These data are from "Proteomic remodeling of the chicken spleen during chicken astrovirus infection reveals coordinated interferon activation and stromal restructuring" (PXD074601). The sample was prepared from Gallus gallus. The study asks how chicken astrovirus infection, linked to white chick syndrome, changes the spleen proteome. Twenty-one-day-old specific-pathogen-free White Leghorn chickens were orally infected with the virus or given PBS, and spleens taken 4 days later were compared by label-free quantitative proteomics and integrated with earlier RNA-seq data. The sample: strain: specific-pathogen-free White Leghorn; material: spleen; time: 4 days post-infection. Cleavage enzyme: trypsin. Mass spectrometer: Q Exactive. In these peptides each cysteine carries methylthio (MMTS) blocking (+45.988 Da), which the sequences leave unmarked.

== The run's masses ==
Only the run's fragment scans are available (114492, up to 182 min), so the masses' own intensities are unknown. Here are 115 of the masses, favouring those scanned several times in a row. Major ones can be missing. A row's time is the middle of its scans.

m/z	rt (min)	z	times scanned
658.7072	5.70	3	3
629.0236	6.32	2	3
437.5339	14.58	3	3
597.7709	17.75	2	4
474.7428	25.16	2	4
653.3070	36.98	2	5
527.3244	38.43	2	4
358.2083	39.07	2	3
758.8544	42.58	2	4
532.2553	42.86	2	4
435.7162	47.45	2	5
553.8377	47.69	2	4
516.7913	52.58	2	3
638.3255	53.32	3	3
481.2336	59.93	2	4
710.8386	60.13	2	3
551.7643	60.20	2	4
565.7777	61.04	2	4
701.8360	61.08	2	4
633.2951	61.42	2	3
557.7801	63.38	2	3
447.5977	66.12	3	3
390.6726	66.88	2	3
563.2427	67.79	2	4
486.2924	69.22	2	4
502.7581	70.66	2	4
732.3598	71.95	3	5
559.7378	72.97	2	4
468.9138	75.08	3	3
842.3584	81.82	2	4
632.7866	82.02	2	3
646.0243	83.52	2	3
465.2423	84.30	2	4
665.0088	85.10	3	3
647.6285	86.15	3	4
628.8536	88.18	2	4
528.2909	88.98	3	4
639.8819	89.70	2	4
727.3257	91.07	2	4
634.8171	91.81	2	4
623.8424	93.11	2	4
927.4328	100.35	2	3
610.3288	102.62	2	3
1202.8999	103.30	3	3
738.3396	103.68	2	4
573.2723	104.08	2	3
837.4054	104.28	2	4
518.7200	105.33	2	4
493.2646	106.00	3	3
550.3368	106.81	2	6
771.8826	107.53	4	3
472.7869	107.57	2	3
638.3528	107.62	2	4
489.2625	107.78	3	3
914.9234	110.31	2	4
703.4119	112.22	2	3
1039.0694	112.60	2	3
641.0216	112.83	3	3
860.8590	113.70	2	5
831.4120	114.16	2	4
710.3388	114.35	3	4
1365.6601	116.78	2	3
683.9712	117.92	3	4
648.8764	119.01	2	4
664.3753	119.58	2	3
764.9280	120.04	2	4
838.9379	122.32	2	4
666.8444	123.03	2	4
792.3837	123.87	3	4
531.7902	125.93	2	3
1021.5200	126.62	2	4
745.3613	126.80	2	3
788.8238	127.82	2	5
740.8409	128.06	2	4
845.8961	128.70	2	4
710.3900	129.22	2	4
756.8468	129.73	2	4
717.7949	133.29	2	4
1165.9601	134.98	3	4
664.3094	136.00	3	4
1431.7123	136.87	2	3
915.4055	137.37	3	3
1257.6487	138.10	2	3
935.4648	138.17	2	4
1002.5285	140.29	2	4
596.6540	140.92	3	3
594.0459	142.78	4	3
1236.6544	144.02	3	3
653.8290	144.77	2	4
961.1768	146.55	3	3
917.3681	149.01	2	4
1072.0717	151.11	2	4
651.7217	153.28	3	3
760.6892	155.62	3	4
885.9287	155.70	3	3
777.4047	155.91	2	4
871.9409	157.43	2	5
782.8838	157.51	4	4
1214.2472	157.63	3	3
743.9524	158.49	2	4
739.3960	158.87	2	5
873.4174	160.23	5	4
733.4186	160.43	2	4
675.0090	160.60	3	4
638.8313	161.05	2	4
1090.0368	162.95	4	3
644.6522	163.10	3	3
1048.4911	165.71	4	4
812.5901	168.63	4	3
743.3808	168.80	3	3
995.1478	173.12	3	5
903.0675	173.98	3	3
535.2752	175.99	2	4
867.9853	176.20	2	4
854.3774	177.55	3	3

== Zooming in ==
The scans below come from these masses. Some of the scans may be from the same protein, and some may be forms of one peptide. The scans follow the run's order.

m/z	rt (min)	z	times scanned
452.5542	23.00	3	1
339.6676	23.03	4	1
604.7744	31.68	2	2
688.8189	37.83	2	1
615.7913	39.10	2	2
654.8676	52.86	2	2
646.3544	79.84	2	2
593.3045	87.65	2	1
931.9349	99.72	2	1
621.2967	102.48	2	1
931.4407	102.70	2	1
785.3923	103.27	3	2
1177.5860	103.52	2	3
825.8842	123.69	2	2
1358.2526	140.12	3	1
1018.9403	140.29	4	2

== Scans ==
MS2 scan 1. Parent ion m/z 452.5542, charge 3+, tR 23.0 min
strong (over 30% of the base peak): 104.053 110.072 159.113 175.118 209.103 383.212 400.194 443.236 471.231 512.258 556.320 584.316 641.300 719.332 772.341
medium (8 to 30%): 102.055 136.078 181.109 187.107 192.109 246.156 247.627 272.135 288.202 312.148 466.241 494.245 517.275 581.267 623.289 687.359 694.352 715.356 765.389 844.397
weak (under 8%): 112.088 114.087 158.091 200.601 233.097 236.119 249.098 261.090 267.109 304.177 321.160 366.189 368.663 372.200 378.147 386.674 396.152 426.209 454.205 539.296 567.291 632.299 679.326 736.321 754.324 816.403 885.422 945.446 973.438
Fragment ions: 175.118 y1, 246.156 y2, 383.212 y3, 192.109 y3^2, 512.258 y4, 641.300 y5, 772.341 y6, 386.674 y6^2, 885.422 y7, 272.135 b2, 400.194 b3, 200.601 b3^2, 471.231 b4, 236.119 b4^2, 584.316 b5, 715.356 b6, 844.397 b7, 973.438 b8, 158.091 y1-NH3, 366.189 y3-NH3, 494.245 y4-H2O, 247.627 y4-H2O^2, 623.289 y5-H2O, 312.148 y5-H2O^2, 754.324 y6-H2O, 454.205 b4-NH3, 567.291 b5-NH3, 372.200 a3, 443.236 a4, 556.320 a5, 687.359 a6, 816.403 a7, 945.446 a8, 181.109 int. HA-CO, 209.103 int. HA, 233.097 int. ME-CO, 249.098 int. EH-H2O, 261.090 int. ME, 267.109 int. EH, 396.152 int. EEH, 102.055 immonium E, 104.053 immonium M, 110.072 immonium H, 112.088 immonium R-NH3
Peptide candidates:
1. RDQALMEEHAR (0.99)
Source protein: Alpha-actinin-1 (ACTN1, P05094)

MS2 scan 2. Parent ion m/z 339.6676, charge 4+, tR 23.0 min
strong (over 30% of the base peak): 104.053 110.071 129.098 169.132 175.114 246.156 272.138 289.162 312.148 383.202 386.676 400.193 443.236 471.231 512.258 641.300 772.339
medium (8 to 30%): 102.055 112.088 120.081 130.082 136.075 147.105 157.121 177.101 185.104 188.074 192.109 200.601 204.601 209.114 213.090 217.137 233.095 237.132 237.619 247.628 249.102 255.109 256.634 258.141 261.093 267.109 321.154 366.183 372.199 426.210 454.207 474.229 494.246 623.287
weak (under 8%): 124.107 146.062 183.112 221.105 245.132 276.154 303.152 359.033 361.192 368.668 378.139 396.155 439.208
Same neutral mass as scan 1, in a different charge state and at about the same time. Recurring here: scan 1's b3^2, b4, y2, y3^2, y4, y5, y6 and y6^2.
Fragment ions: 246.156 y2, 192.109 y3^2, 512.258 y4, 256.634 y4^2, 641.300 y5, 321.154 y5^2, 772.339 y6, 386.676 y6^2, 272.138 b2, 400.193 b3, 200.601 b3^2, 471.231 b4, 494.246 y4-H2O, 247.628 y4-H2O^2, 623.287 y5-H2O, 312.148 y5-H2O^2, 255.109 b2-NH3, 454.207 b4-NH3, 372.199 a3, 443.236 a4, 217.137 int. LM-CO, 245.132 int. LM, 267.109 int. EH, 102.055 immonium E, 104.053 immonium M, 110.071 immonium H, 112.088 immonium R-NH3
Peptide candidates:
1. RDQALMEEHAR (0.99)
Source protein: Alpha-actinin-1 (ACTN1, P05094)

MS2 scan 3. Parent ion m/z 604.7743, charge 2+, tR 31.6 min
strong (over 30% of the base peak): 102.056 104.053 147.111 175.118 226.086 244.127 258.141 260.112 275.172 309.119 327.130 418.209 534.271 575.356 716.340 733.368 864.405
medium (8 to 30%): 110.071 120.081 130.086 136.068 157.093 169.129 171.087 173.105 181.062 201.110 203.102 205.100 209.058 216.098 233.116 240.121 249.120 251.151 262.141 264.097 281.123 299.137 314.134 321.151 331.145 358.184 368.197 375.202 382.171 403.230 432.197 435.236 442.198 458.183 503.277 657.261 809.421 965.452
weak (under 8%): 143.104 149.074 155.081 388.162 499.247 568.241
Fragment ions: 147.111 y1, 275.172 y2, 403.230 y3, 534.271 y4, 733.368 y6, 864.405 y7, 965.452 y8, 130.086 y1-NH3, 258.141 y2-NH3, 716.340 y6-NH3, 327.130 b3-H2O, 657.261 b6-H2O, 102.056 a1, 216.098 a2, 331.145 int. MQA, 388.162 int. MQQ, 104.053 immonium M
Peptide candidates:
1. ENTMQAMQQK (0.99)
Source protein: Alpha-actinin-1 (ACTN1, P05094)

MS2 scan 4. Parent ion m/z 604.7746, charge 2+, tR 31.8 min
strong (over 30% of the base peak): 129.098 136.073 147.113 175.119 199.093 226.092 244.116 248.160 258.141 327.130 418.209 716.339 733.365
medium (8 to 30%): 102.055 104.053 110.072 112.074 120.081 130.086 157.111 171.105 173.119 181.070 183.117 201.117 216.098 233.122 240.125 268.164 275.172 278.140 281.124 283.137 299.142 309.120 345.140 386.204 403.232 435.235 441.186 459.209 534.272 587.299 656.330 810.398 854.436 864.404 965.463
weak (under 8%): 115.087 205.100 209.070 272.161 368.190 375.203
Same precursor as scan 3 and at about the same time. Shared peaks include that scan's y1, y2, y3, y4, y6, y7 and y8.
Fragment ions: 147.113 y1, 275.172 y2, 403.232 y3, 534.272 y4, 733.365 y6, 864.404 y7, 965.463 y8, 345.140 b3, 130.086 y1-NH3, 258.141 y2-NH3, 386.204 y3-NH3, 716.339 y6-NH3, 327.130 b3-H2O, 102.055 a1, 216.098 a2, 104.053 immonium M
Peptide candidates:
1. ENTMQAMQQK (0.99)
Source protein: Alpha-actinin-1 (ACTN1, P05094)

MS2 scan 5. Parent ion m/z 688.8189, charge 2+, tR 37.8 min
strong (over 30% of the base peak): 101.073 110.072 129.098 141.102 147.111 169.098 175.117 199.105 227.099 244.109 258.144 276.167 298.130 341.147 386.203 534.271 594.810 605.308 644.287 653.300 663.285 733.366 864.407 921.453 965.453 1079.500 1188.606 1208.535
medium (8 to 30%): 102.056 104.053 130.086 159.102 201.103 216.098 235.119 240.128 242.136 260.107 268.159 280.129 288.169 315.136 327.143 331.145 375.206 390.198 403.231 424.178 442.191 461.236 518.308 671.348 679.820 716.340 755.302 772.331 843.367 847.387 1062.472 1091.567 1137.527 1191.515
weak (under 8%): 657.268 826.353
Relative to scan 4, this peptide measures about 168.09 Da heavier. The peaks in common include that scan's y1, y3, y4, y6, y7 and y8.
Fragment ions: 147.111 y1, 403.231 y3, 534.271 y4, 605.308 y5, 733.366 y6, 864.407 y7, 965.453 y8, 1079.500 y9, 1208.535 y10, 653.300 y11^2, 169.098 b2, 772.331 b7, 843.367 b8, 130.086 y1-NH3, 258.144 y2-NH3, 386.203 y3-NH3, 716.340 y6-NH3, 847.387 y7-NH3, 1062.472 y9-NH3, 1191.515 y10-NH3, 280.129 b3-H2O, 755.302 b7-NH3, 141.102 a2, 679.820 prec-H2O^2, 216.098 int. NT, 260.107 int. MQ, 331.145 int. MQA, 341.147 int. PEN, 442.191 int. PENT, 101.073 immonium Q, 102.056 immonium E, 104.053 immonium M
Peptide candidates:
1. APENTMQAMQQK (0.99)
Source protein: Alpha-actinin-1 (ACTN1, P05094)

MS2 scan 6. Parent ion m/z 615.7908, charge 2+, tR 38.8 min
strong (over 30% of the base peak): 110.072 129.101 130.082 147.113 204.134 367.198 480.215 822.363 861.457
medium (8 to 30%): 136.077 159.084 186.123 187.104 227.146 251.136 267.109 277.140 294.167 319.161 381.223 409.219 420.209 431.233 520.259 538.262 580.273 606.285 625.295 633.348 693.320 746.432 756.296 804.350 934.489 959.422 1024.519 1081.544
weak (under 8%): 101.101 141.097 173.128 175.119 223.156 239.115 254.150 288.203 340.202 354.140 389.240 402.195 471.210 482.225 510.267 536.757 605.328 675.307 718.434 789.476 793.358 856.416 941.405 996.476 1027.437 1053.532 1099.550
Fragment ions: 147.113 y1, 204.134 y2, 319.161 y3, 420.209 y4, 606.285 y5, 693.320 y6, 822.363 y7, 959.422 y8, 480.215 y8^2, 536.757 y9^2, 580.273 y10^2, 409.219 b4, 538.262 b5, 625.295 b6, 129.101 y1-H2O, 186.123 y2-H2O, 402.195 y4-H2O, 675.307 y6-H2O, 804.350 y7-H2O, 941.405 y8-H2O, 471.210 y8-H2O^2, 254.150 b3-H2O, 793.358 b7-H2O, 381.223 a4, 510.267 a5, 239.115 int. HE-CO, 267.109 int. HE, 354.140 int. HES, 110.072 immonium H
Peptide candidates:
1. ASIHESWTDGK (0.99)
Source protein: Alpha-actinin-1 (ACTN1, P05094)
Likely also present: HRPELIDYGK/2 at m/z 614.33, with 294.167 b2, 367.198 y3, 482.225 y4, 520.259 b4, 633.348 b5, 746.432 b6, 861.457 b7, 934.489 y8, 1024.519 b8, 1081.544 b9

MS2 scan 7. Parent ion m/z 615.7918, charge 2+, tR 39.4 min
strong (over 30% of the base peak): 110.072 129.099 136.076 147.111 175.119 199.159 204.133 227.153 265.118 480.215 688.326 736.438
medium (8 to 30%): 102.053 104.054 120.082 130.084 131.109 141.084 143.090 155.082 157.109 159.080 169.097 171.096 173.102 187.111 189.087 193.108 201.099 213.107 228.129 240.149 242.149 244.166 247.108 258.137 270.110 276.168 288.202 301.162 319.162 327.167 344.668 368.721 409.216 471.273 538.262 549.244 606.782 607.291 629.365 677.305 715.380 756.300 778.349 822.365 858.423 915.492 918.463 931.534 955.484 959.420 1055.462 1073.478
Same precursor as scan 6. The peaks in common include scan 6's b4, b5, y1, y2, y3, y7, y8 and y8^2.
Fragment ions: 147.111 y1, 204.133 y2, 319.162 y3, 822.365 y7, 959.420 y8, 480.215 y8^2, 159.080 b2, 409.216 b4, 538.262 b5, 187.111 y2-NH3, 607.291 b6-H2O, 244.166 a3, 606.782 prec-H2O^2, 110.072 immonium H
Peptide candidates:
1. ASIHESWTDGK (0.99)
Source protein: Alpha-actinin-1 (ACTN1, P05094)

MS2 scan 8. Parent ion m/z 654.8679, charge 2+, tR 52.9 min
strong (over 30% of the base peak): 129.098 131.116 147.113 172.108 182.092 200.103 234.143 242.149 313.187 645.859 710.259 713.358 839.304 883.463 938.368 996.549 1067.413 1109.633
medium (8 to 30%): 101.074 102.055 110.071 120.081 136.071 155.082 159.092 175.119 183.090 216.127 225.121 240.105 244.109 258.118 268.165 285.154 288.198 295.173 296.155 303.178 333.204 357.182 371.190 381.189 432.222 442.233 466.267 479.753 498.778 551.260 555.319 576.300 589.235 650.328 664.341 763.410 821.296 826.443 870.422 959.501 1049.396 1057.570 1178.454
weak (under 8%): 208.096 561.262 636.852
Fragment ions: 147.113 y1, 234.143 y2, 576.300 y5, 713.358 y6, 357.182 y6^2, 826.443 y7, 883.463 y8, 442.233 y8^2, 996.549 y9, 498.778 y9^2, 1109.633 y10, 555.319 y10^2, 200.103 b2, 313.187 b3, 182.092 b2-H2O, 295.173 b3-H2O, 466.267 b5-NH3, 959.501 b9-NH3, 1057.570 b10-H2O, 172.108 a2, 645.859 prec-H2O^2, 102.055 immonium E, 110.071 immonium H
Peptide candidates:
1. QAILGIHNEVSK (0.99)
Source protein: Alpha-actinin-1 (ACTN1, P05094)
Likely also present: LQEVECEEQR/2 at m/z 654.78, with 175.119 y1, 242.149 b2, 303.178 y2, 371.190 b3, 432.222 y3, 561.262 y4, 710.259 y5, 839.304 y6, 938.368 y7, 1067.413 y8

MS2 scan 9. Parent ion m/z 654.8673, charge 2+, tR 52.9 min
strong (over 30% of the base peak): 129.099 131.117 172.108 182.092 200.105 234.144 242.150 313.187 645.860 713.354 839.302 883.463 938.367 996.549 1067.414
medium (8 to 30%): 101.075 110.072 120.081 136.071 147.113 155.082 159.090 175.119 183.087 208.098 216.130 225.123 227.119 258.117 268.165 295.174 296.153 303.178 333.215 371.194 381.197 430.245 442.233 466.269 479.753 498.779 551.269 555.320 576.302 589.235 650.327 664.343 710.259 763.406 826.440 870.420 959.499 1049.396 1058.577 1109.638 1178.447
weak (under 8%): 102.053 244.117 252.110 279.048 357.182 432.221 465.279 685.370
Same precursor as scan 8 and at about the same time. The peaks in common include that scan's y6^2, y7, y8, y8^2, y9, y9^2, y10 and y10^2.
Fragment ions: 147.113 y1, 234.144 y2, 333.215 y3, 576.302 y5, 713.354 y6, 357.182 y6^2, 826.440 y7, 883.463 y8, 442.233 y8^2, 996.549 y9, 498.779 y9^2, 1109.638 y10, 555.320 y10^2, 200.105 b2, 313.187 b3, 216.130 y2-H2O, 182.092 b2-H2O, 295.174 b3-H2O, 465.279 b5-H2O, 466.269 b5-NH3, 959.499 b9-NH3, 479.753 b9-H2O^2, 1058.577 b10-NH3, 172.108 a2, 645.860 prec-H2O^2, 252.110 int. HN, 110.072 immonium H
Peptide candidates:
1. QAILGIHNEVSK (0.99)
Source protein: Alpha-actinin-1 (ACTN1, P05094)
Likely also present: LQEVECEEQR/2 at m/z 654.78, with 175.119 y1, 242.150 b2, 303.178 y2, 371.194 b3, 432.221 y3, 710.259 y5, 839.302 y6, 938.367 y7, 1067.414 y8

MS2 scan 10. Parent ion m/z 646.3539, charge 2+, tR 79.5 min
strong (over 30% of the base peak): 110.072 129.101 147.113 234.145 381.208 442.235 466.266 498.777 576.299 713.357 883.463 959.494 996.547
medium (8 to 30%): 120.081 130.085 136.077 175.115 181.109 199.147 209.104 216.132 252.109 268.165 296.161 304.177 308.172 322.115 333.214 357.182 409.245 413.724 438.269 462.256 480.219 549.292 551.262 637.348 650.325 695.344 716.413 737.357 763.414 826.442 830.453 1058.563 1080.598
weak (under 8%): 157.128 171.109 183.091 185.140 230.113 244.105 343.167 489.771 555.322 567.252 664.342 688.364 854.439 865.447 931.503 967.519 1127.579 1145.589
Against scan 9, this peptide measures about 17.03 Da lighter. The peaks in common include that scan's y6, y6^2, y7, y8, y8^2, y9, y9^2 and y10^2. Moved by the same mass: that scan's b3 to 296.161.
Fragment ions: 147.113 y1, 234.145 y2, 333.214 y3, 462.256 y4, 576.299 y5, 713.357 y6, 357.182 y6^2, 826.442 y7, 413.724 y7^2, 883.463 y8, 442.235 y8^2, 996.547 y9, 498.777 y9^2, 555.322 y10^2, 296.161 b3, 409.245 b4, 466.266 b5, 716.413 b7, 830.453 b8, 959.494 b9, 1058.563 b10, 1145.589 b11, 129.101 y1-H2O, 130.085 y1-NH3, 216.132 y2-H2O, 695.344 y6-H2O, 865.447 y8-H2O, 489.771 y9-H2O^2, 1127.579 b11-H2O, 268.165 a3, 438.269 a5, 931.503 a9, 637.348 prec-H2O^2, 252.109 int. HN, 308.172 int. GIH, 480.219 int. HNEV, 110.072 immonium H
Peptide candidates:
1. [Gln->pyro-Glu]-QAILGIHNEVSK (0.99)
Source protein: Alpha-actinin-1 (ACTN1, P05094)

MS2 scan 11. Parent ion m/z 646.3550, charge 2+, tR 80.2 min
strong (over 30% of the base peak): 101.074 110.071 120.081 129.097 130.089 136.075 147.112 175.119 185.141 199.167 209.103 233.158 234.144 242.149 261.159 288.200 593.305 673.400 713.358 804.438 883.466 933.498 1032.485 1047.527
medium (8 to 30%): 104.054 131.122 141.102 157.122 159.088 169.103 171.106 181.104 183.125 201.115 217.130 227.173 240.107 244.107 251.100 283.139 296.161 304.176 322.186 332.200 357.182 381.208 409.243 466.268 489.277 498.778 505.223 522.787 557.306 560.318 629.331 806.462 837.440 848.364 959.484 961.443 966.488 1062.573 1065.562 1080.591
The same precursor as scan 10. The peaks in common include that scan's b5, b9, y1, y2, y6, y6^2, y8 and y9^2.
Fragment ions: 147.112 y1, 234.144 y2, 713.358 y6, 357.182 y6^2, 883.466 y8, 498.778 y9^2, 296.161 b3, 409.243 b4, 466.268 b5, 959.484 b9, 130.089 y1-NH3, 110.071 immonium H
Peptide candidates:
1. [Gln->pyro-Glu]-QAILGIHNEVSK (0.99)
Source protein: Alpha-actinin-1 (ACTN1, P05094)

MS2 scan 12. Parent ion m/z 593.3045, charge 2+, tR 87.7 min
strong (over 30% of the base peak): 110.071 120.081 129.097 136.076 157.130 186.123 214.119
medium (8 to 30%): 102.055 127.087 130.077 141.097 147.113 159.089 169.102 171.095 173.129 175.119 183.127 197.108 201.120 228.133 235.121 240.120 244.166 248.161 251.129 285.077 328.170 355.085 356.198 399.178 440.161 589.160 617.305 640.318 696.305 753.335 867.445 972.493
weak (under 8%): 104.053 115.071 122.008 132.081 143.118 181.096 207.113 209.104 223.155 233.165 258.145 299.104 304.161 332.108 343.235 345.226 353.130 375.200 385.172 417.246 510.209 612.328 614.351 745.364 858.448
Fragment ions: 617.305 y5, 745.364 y6, 858.448 y7, 972.493 y8, 214.119 b2, 186.123 a2, 399.178 int. NFH, 110.071 immonium H, 120.081 immonium F
Peptide candidates:
1. NVNIQNFHIS (0.55)
2. NVNIQNFHLS (0.25)
3. none of these (0.20)
Mass alone cannot separate the I and L versions.
Source protein: Alpha-actinin-1 (ACTN1, P05094) (or a close relative)

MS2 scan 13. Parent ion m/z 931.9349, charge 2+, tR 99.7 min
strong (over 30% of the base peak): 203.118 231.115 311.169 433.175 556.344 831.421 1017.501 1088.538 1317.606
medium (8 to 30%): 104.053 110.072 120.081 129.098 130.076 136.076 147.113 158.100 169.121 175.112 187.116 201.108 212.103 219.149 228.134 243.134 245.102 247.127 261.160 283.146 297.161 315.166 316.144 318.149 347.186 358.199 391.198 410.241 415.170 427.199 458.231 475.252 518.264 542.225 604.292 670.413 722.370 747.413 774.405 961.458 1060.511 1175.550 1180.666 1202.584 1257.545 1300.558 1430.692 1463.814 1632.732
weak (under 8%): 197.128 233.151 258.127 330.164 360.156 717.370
Fragment ions: 147.113 y1, 475.252 y4, 604.292 y5, 774.405 y7, 831.421 y8, 1017.501 y9, 1088.538 y10, 1202.584 y11, 1317.606 y12, 1430.692 y13, 231.115 b2, 318.149 b3, 433.175 b4, 330.164 y3-NH3, 228.134 int. GGL, 243.134 int. LE, 104.053 immonium M
Peptide candidates:
1. MVSDIN[Deamidated]NAWGGLEQAEK (0.95)
Source protein: Alpha-actinin-1 (ACTN1, P05094)

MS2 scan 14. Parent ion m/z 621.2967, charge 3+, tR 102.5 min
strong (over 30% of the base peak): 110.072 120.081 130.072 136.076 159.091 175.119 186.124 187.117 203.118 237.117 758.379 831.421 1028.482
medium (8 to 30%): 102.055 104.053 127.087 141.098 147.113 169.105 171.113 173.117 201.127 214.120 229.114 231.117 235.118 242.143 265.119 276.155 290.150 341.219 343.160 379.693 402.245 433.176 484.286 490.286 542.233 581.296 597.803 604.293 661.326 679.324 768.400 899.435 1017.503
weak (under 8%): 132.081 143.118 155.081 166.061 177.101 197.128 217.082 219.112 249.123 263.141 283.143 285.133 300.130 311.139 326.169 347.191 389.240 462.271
Against scan 13, the neutral mass is about 0.99 Da lighter. Shared peaks include scan 13's b2, b4, y1, y5, y8 and y9.
Fragment ions: 147.113 y1, 276.155 y2, 347.191 y3, 604.293 y5, 831.421 y8, 1017.503 y9, 231.117 b2, 433.176 b4, 290.150 a3, 300.130 int. NNA, 102.055 immonium E, 104.053 immonium M, 159.091 immonium W
Peptide candidates:
1. MVSDINNAWGGLEQAEK (0.99)
Source protein: Alpha-actinin-1 (ACTN1, P05094)
Likely also present: NVEMFMTIEK/2 at m/z 621.30, with 214.120 b2, 343.160 b3, 389.240 y3, 490.286 y4, 768.400 y6, 899.435 y7, 1028.482 y8

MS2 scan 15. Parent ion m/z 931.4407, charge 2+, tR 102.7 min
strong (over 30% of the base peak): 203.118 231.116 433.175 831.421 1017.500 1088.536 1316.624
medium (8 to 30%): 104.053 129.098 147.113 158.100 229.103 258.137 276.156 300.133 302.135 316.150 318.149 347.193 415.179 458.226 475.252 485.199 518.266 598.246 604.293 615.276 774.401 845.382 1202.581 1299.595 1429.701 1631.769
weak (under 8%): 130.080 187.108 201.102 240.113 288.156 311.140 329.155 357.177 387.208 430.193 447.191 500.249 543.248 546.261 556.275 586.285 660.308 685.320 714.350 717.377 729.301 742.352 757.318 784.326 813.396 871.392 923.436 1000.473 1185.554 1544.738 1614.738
Same neutral mass as scan 14, in a different charge state and at about the same time. Recurring here: that scan's b2, b4, y1, y2, y3, y5, y8 and y9.
Fragment ions: 147.113 y1, 276.156 y2, 347.193 y3, 475.252 y4, 604.293 y5, 717.377 y6, 774.401 y7, 831.421 y8, 1017.500 y9, 1088.536 y10, 1202.581 y11, 1316.624 y12, 1429.701 y13, 1544.738 y14, 1631.769 y15, 231.116 b2, 318.149 b3, 433.175 b4, 546.261 b5, 660.308 b6, 845.382 b8, 458.226 y4-NH3, 586.285 y5-H2O, 1000.473 y9-NH3, 500.249 y9-H2O^2, 1185.554 y11-NH3, 1299.595 y12-NH3, 1614.738 y15-NH3, 757.318 b7-NH3, 518.266 a5, 187.108 int. VS, 300.133 int. NNA, 302.135 int. VSD, 316.150 int. SDI, 357.177 int. GGLE, 430.193 int. SDIN, 104.053 immonium M
Peptide candidates:
1. MVSDINNAWGGLEQAEK (0.99)
Source protein: Alpha-actinin-1 (ACTN1, P05094)

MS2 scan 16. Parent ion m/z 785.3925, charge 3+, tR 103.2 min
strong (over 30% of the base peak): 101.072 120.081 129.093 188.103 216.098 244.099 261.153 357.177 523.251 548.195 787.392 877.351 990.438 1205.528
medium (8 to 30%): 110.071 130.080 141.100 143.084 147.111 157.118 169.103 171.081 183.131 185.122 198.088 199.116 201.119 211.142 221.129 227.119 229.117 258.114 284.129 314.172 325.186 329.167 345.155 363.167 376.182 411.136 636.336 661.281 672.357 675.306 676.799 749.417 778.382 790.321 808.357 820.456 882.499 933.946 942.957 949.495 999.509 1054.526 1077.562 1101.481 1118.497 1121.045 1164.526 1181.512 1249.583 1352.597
Fragment ions: 147.111 y1, 261.153 y2, 376.182 y3, 523.251 y4, 636.336 y5, 749.417 y6, 820.456 y7, 949.495 y8, 1077.562 y9, 942.957 y16^2, 999.509 y17^2, 1121.045 y19^2, 229.117 b2, 357.177 b3, 1164.526 b10, 933.946 y16-H2O^2, 1054.526 y18-H2O^2, 314.172 int. EAL, 101.072 immonium Q, 110.071 immonium H, 120.081 immonium F
Peptide candidates:
1. IDQLEGDHQQIQEALIFDNK (0.99)
Source protein: Alpha-actinin-1 (ACTN1, P05094)

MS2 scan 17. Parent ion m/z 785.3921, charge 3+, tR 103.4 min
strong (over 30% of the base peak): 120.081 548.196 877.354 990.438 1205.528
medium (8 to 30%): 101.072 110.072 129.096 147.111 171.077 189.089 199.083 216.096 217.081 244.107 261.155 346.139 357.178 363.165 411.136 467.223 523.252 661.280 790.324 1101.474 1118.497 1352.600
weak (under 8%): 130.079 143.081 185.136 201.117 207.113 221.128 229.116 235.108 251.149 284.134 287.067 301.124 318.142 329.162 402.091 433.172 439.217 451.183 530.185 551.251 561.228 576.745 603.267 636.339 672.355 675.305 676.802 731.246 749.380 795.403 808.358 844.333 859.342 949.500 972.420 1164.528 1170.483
The same precursor as scan 16 and at about the same time. Shared peaks include scan 16's b2, b3, b10, y1, y2, y4, y5 and y8.
Fragment ions: 147.111 y1, 261.155 y2, 523.252 y4, 636.339 y5, 949.500 y8, 229.116 b2, 357.178 b3, 1164.528 b10, 101.072 immonium Q, 110.072 immonium H, 120.081 immonium F
Peptide candidates:
1. IDQLEGDHQQIQEALIFDNK (0.90)
Source protein: Alpha-actinin-1 (ACTN1, P05094)

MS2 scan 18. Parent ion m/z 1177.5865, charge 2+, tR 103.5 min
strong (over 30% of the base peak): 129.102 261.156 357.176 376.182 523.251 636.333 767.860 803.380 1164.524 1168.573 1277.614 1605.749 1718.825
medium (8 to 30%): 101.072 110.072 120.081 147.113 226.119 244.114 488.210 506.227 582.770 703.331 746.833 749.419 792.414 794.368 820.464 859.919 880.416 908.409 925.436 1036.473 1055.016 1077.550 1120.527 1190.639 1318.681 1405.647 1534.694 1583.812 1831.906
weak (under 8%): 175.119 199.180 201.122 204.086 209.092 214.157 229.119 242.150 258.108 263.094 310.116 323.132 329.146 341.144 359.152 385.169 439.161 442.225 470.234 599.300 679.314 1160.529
The same neutral mass as scan 16, in a different charge state and at about the same time. The peaks in common include scan 16's y1, y2, y3, y4, y5, y6, y7 and y9.
Fragment ions: 147.113 y1, 261.156 y2, 376.182 y3, 523.251 y4, 636.333 y5, 749.419 y6, 820.464 y7, 1077.550 y9, 1190.639 y10, 1318.681 y11, 1583.812 y13, 792.414 y13^2, 229.119 b2, 357.176 b3, 599.300 b5, 908.409 b8, 1036.473 b9, 1164.524 b10, 582.770 b10^2, 1277.614 b11, 1405.647 b12, 703.331 b12^2, 1534.694 b13, 767.860 b13^2, 1605.749 b14, 803.380 b14^2, 1718.825 b15, 859.919 b15^2, 1831.906 b16, 129.102 y1-H2O, 359.152 y3-NH3, 506.227 y4-NH3, 1055.016 y18-NH3^2, 794.368 b14-H2O^2, 201.122 a2, 880.416 a8, 1168.573 prec-H2O^2, 214.157 int. QL-CO, 242.150 int. QL, 258.108 int. QE, 310.116 int. GDH, 329.146 int. QEA, 101.072 immonium Q, 110.072 immonium H, 120.081 immonium F
Peptide candidates:
1. IDQLEGDHQQIQEALIFDNK (0.99)
Source protein: Alpha-actinin-1 (ACTN1, P05094)

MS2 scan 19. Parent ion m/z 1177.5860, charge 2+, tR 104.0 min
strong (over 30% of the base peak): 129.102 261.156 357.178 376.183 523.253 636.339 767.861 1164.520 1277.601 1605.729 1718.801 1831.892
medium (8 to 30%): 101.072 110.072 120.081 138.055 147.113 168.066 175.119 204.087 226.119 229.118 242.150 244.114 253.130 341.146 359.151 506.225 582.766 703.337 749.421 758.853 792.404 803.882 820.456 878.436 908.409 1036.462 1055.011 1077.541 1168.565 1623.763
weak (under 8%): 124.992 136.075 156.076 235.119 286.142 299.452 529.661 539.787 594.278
Same precursor as scan 18. Recurring here: that scan's y2, y3, y4, y5, y6, y7, y9 and y13^2.
Fragment ions: 147.113 y1, 261.156 y2, 376.183 y3, 523.253 y4, 636.339 y5, 749.421 y6, 820.456 y7, 1077.541 y9, 792.404 y13^2, 878.436 y15^2, 229.118 b2, 357.178 b3, 908.409 b8, 1036.462 b9, 1164.520 b10, 582.766 b10^2, 1277.601 b11, 703.337 b12^2, 767.861 b13^2, 1605.729 b14, 1718.801 b15, 1831.892 b16, 129.102 y1-H2O, 359.151 y3-NH3, 506.225 y4-NH3, 1055.011 y18-NH3^2, 758.853 b13-H2O^2, 1168.565 prec-H2O^2, 242.150 int. QL, 101.072 immonium Q, 110.072 immonium H, 120.081 immonium F
Peptide candidates:
1. IDQLEGDHQQIQEALIFDNK (0.99)
Source protein: Alpha-actinin-1 (ACTN1, P05094)

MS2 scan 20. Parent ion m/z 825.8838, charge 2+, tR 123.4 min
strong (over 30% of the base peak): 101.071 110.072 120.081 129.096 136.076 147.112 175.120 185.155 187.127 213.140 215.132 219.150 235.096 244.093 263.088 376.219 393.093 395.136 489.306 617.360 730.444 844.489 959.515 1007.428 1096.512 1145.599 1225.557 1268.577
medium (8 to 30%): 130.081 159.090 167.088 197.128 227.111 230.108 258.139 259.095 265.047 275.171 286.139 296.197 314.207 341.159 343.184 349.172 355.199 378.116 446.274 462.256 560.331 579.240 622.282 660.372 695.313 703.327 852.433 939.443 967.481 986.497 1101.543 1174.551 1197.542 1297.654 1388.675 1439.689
Fragment ions: 147.112 y1, 275.171 y2, 376.219 y3, 489.306 y4, 560.331 y5, 617.360 y6, 730.444 y7, 844.489 y8, 959.515 y9, 1145.599 y10, 1388.675 y12, 263.088 b2, 378.116 b3, 235.096 a2, 101.071 immonium Q, 159.090 immonium W
Peptide candidates:
1. ICDQWDNLGALTQK (0.99)
Source protein: Alpha-actinin-1 (ACTN1, P05094)
Likely also present: VLTLEEDYNLLSDK/2 at m/z 826.43, with 314.207 b3, 349.172 y3, 462.256 y4, 1096.512 y9, 1225.557 y10, 1439.689 y12

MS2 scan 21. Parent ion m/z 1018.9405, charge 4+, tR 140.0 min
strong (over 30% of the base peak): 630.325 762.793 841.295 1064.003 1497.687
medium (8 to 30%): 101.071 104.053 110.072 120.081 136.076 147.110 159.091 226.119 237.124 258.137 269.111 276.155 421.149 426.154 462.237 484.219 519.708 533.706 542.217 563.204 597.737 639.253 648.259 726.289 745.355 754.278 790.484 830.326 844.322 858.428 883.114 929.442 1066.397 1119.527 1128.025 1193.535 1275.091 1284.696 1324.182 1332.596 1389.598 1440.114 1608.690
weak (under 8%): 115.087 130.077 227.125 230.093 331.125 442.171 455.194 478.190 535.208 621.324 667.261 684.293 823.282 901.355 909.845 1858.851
Fragment ions: 147.110 y1, 276.155 y2, 462.237 y3, 630.325 y5, 745.355 y6, 858.428 y7, 1064.003 y17^2, 1128.025 y18^2, 1193.535 y19^2, 1275.091 y20^2, 1332.596 y21^2, 1389.598 y22^2, 563.204 b4, 841.295 b6, 421.149 b6^2, 1066.397 b8, 533.706 b8^2, 597.737 b9^2, 648.259 b10^2, 762.793 b12^2, 844.322 b13^2, 909.845 b14^2, 258.137 y4-H2O^2, 1119.527 y18-NH3^2, 823.282 b6-H2O, 639.253 b10-H2O^2, 754.278 b12-NH3^2, 535.208 a4, 226.119 int. PQ, 331.125 int. TND, 484.219 int. PAWE, 684.293 int. PQQTND, 101.071 immonium Q, 104.053 immonium M, 110.072 immonium H, 136.076 immonium Y, 159.091 immonium W
Peptide candidates:
1. [Acetyl]-MDHHYDPQQTNDYMQPEEDWDRDLLLDPAWEK (0.99)
Source protein: Alpha-actinin-1 (ACTN1, P05094)

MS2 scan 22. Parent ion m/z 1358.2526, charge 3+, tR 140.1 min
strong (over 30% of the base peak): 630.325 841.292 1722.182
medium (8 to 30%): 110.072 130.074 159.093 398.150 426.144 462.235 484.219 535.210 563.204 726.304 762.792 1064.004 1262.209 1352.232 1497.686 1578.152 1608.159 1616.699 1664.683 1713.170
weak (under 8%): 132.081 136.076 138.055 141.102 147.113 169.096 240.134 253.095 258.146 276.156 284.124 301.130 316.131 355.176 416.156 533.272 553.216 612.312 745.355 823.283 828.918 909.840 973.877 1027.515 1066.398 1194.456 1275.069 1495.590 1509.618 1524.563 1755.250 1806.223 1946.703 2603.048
Same neutral mass as scan 21, at another charge and at about the same time. Recurring here: that scan's b14^2, y1, y2, y3, y5, y6, y17^2 and y20^2.
Fragment ions: 147.113 y1, 276.156 y2, 462.235 y3, 533.272 y4, 630.325 y5, 745.355 y6, 828.918 y13^2, 1064.004 y17^2, 1275.069 y20^2, 1616.699 y26^2, 426.144 b3, 563.204 b4, 841.292 b6, 1066.398 b8, 1194.456 b9, 1524.563 b12, 762.792 b12^2, 909.840 b14^2, 973.877 b15^2, 1608.159 b25^2, 1664.683 b26^2, 1722.182 b27^2, 258.146 y2-H2O, 612.312 y5-H2O, 823.283 b6-H2O, 398.150 a3, 535.210 a4, 1352.232 prec-H2O^3, 141.102 int. PA-CO, 169.096 int. PA, 253.095 int. DH, 284.124 int. DPA, 301.130 int. HY, 316.131 int. WE, 355.176 int. PAW, 416.156 int. HYD, 484.219 int. PAWE, 553.216 int. DHHY, 110.072 immonium H, 136.076 immonium Y, 159.093 immonium W
Peptide candidates:
1. [Acetyl]-MDHHYDPQQTNDYMQPEEDWDRDLLLDPAWEK (0.99)
Source protein: Alpha-actinin-1 (ACTN1, P05094)

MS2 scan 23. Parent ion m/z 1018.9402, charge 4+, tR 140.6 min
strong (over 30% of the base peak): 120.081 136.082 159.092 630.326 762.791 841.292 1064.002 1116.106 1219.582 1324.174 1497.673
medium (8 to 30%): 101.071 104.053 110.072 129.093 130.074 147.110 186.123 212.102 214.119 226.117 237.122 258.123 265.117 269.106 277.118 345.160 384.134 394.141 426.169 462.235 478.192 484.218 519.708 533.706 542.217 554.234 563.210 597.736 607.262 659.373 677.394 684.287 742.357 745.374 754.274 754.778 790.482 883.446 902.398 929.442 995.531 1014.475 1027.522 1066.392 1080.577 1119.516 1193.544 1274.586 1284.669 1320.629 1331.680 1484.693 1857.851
Same precursor as scan 21. Recurring here: scan 21's b8, b8^2, b9^2, b12^2, y3, y5, y17^2 and y19^2.
Fragment ions: 462.235 y3, 630.326 y5, 1064.002 y17^2, 1193.544 y19^2, 563.210 b4, 841.292 b6, 1066.392 b8, 533.706 b8^2, 597.736 b9^2, 762.791 b12^2, 1119.516 y18-NH3^2, 754.274 b12-NH3^2, 484.218 int. PAWE, 101.071 immonium Q, 104.053 immonium M, 110.072 immonium H, 159.092 immonium W, 754.778 b12-NH3^2 M+1
Peptide candidates:
1. [Acetyl]-MDHHYDPQQTNDYMQPEEDWDRDLLLDPAWEK (0.90)
Source protein: Alpha-actinin-1 (ACTN1, P05094)

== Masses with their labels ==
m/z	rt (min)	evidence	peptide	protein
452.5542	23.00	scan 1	RDQALMEEHAR	ACTN1
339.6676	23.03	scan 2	RDQALMEEHAR	ACTN1
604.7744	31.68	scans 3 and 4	ENTMQAMQQK	ACTN1
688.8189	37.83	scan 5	APENTMQAMQQK	ACTN1
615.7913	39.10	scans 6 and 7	ASIHESWTDGK	ACTN1
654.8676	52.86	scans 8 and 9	QAILGIHNEVSK	ACTN1
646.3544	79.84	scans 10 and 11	[Gln->pyro-Glu]-QAILGIHNEVSK	ACTN1
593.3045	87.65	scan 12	NVNIQNFHIS (I or L uncertain)	ACTN1 (or a close relative)
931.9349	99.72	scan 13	MVSDIN[Deamidated]NAWGGLEQAEK	ACTN1
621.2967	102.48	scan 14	MVSDINNAWGGLEQAEK	ACTN1
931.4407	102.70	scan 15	MVSDINNAWGGLEQAEK	ACTN1
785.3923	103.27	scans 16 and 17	IDQLEGDHQQIQEALIFDNK	ACTN1
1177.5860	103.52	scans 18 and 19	IDQLEGDHQQIQEALIFDNK	ACTN1
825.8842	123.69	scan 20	ICDQWDNLGALTQK	ACTN1
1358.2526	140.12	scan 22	[Acetyl]-MDHHYDPQQTNDYMQPEEDWDRDLLLDPAWEK	ACTN1
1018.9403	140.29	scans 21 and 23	[Acetyl]-MDHHYDPQQTNDYMQPEEDWDRDLLLDPAWEK	ACTN1

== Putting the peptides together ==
- Scans 1, 2, 3, 4, 5, 6, 7, 8, 9, 10, 11, 12, 13, 14, 15, 16, 17, 18, 19, 20, 21, 22 and 23: 10 peptides of Alpha-actinin-1 (ACTN1, P05094). These scans cover residues 1-32, 164-173, 302-313, 361-377, 404-414, 480-493, 567-578, 615-625 and 686-705 of its 893 residues. 1 of the peptides could also come from a close relative.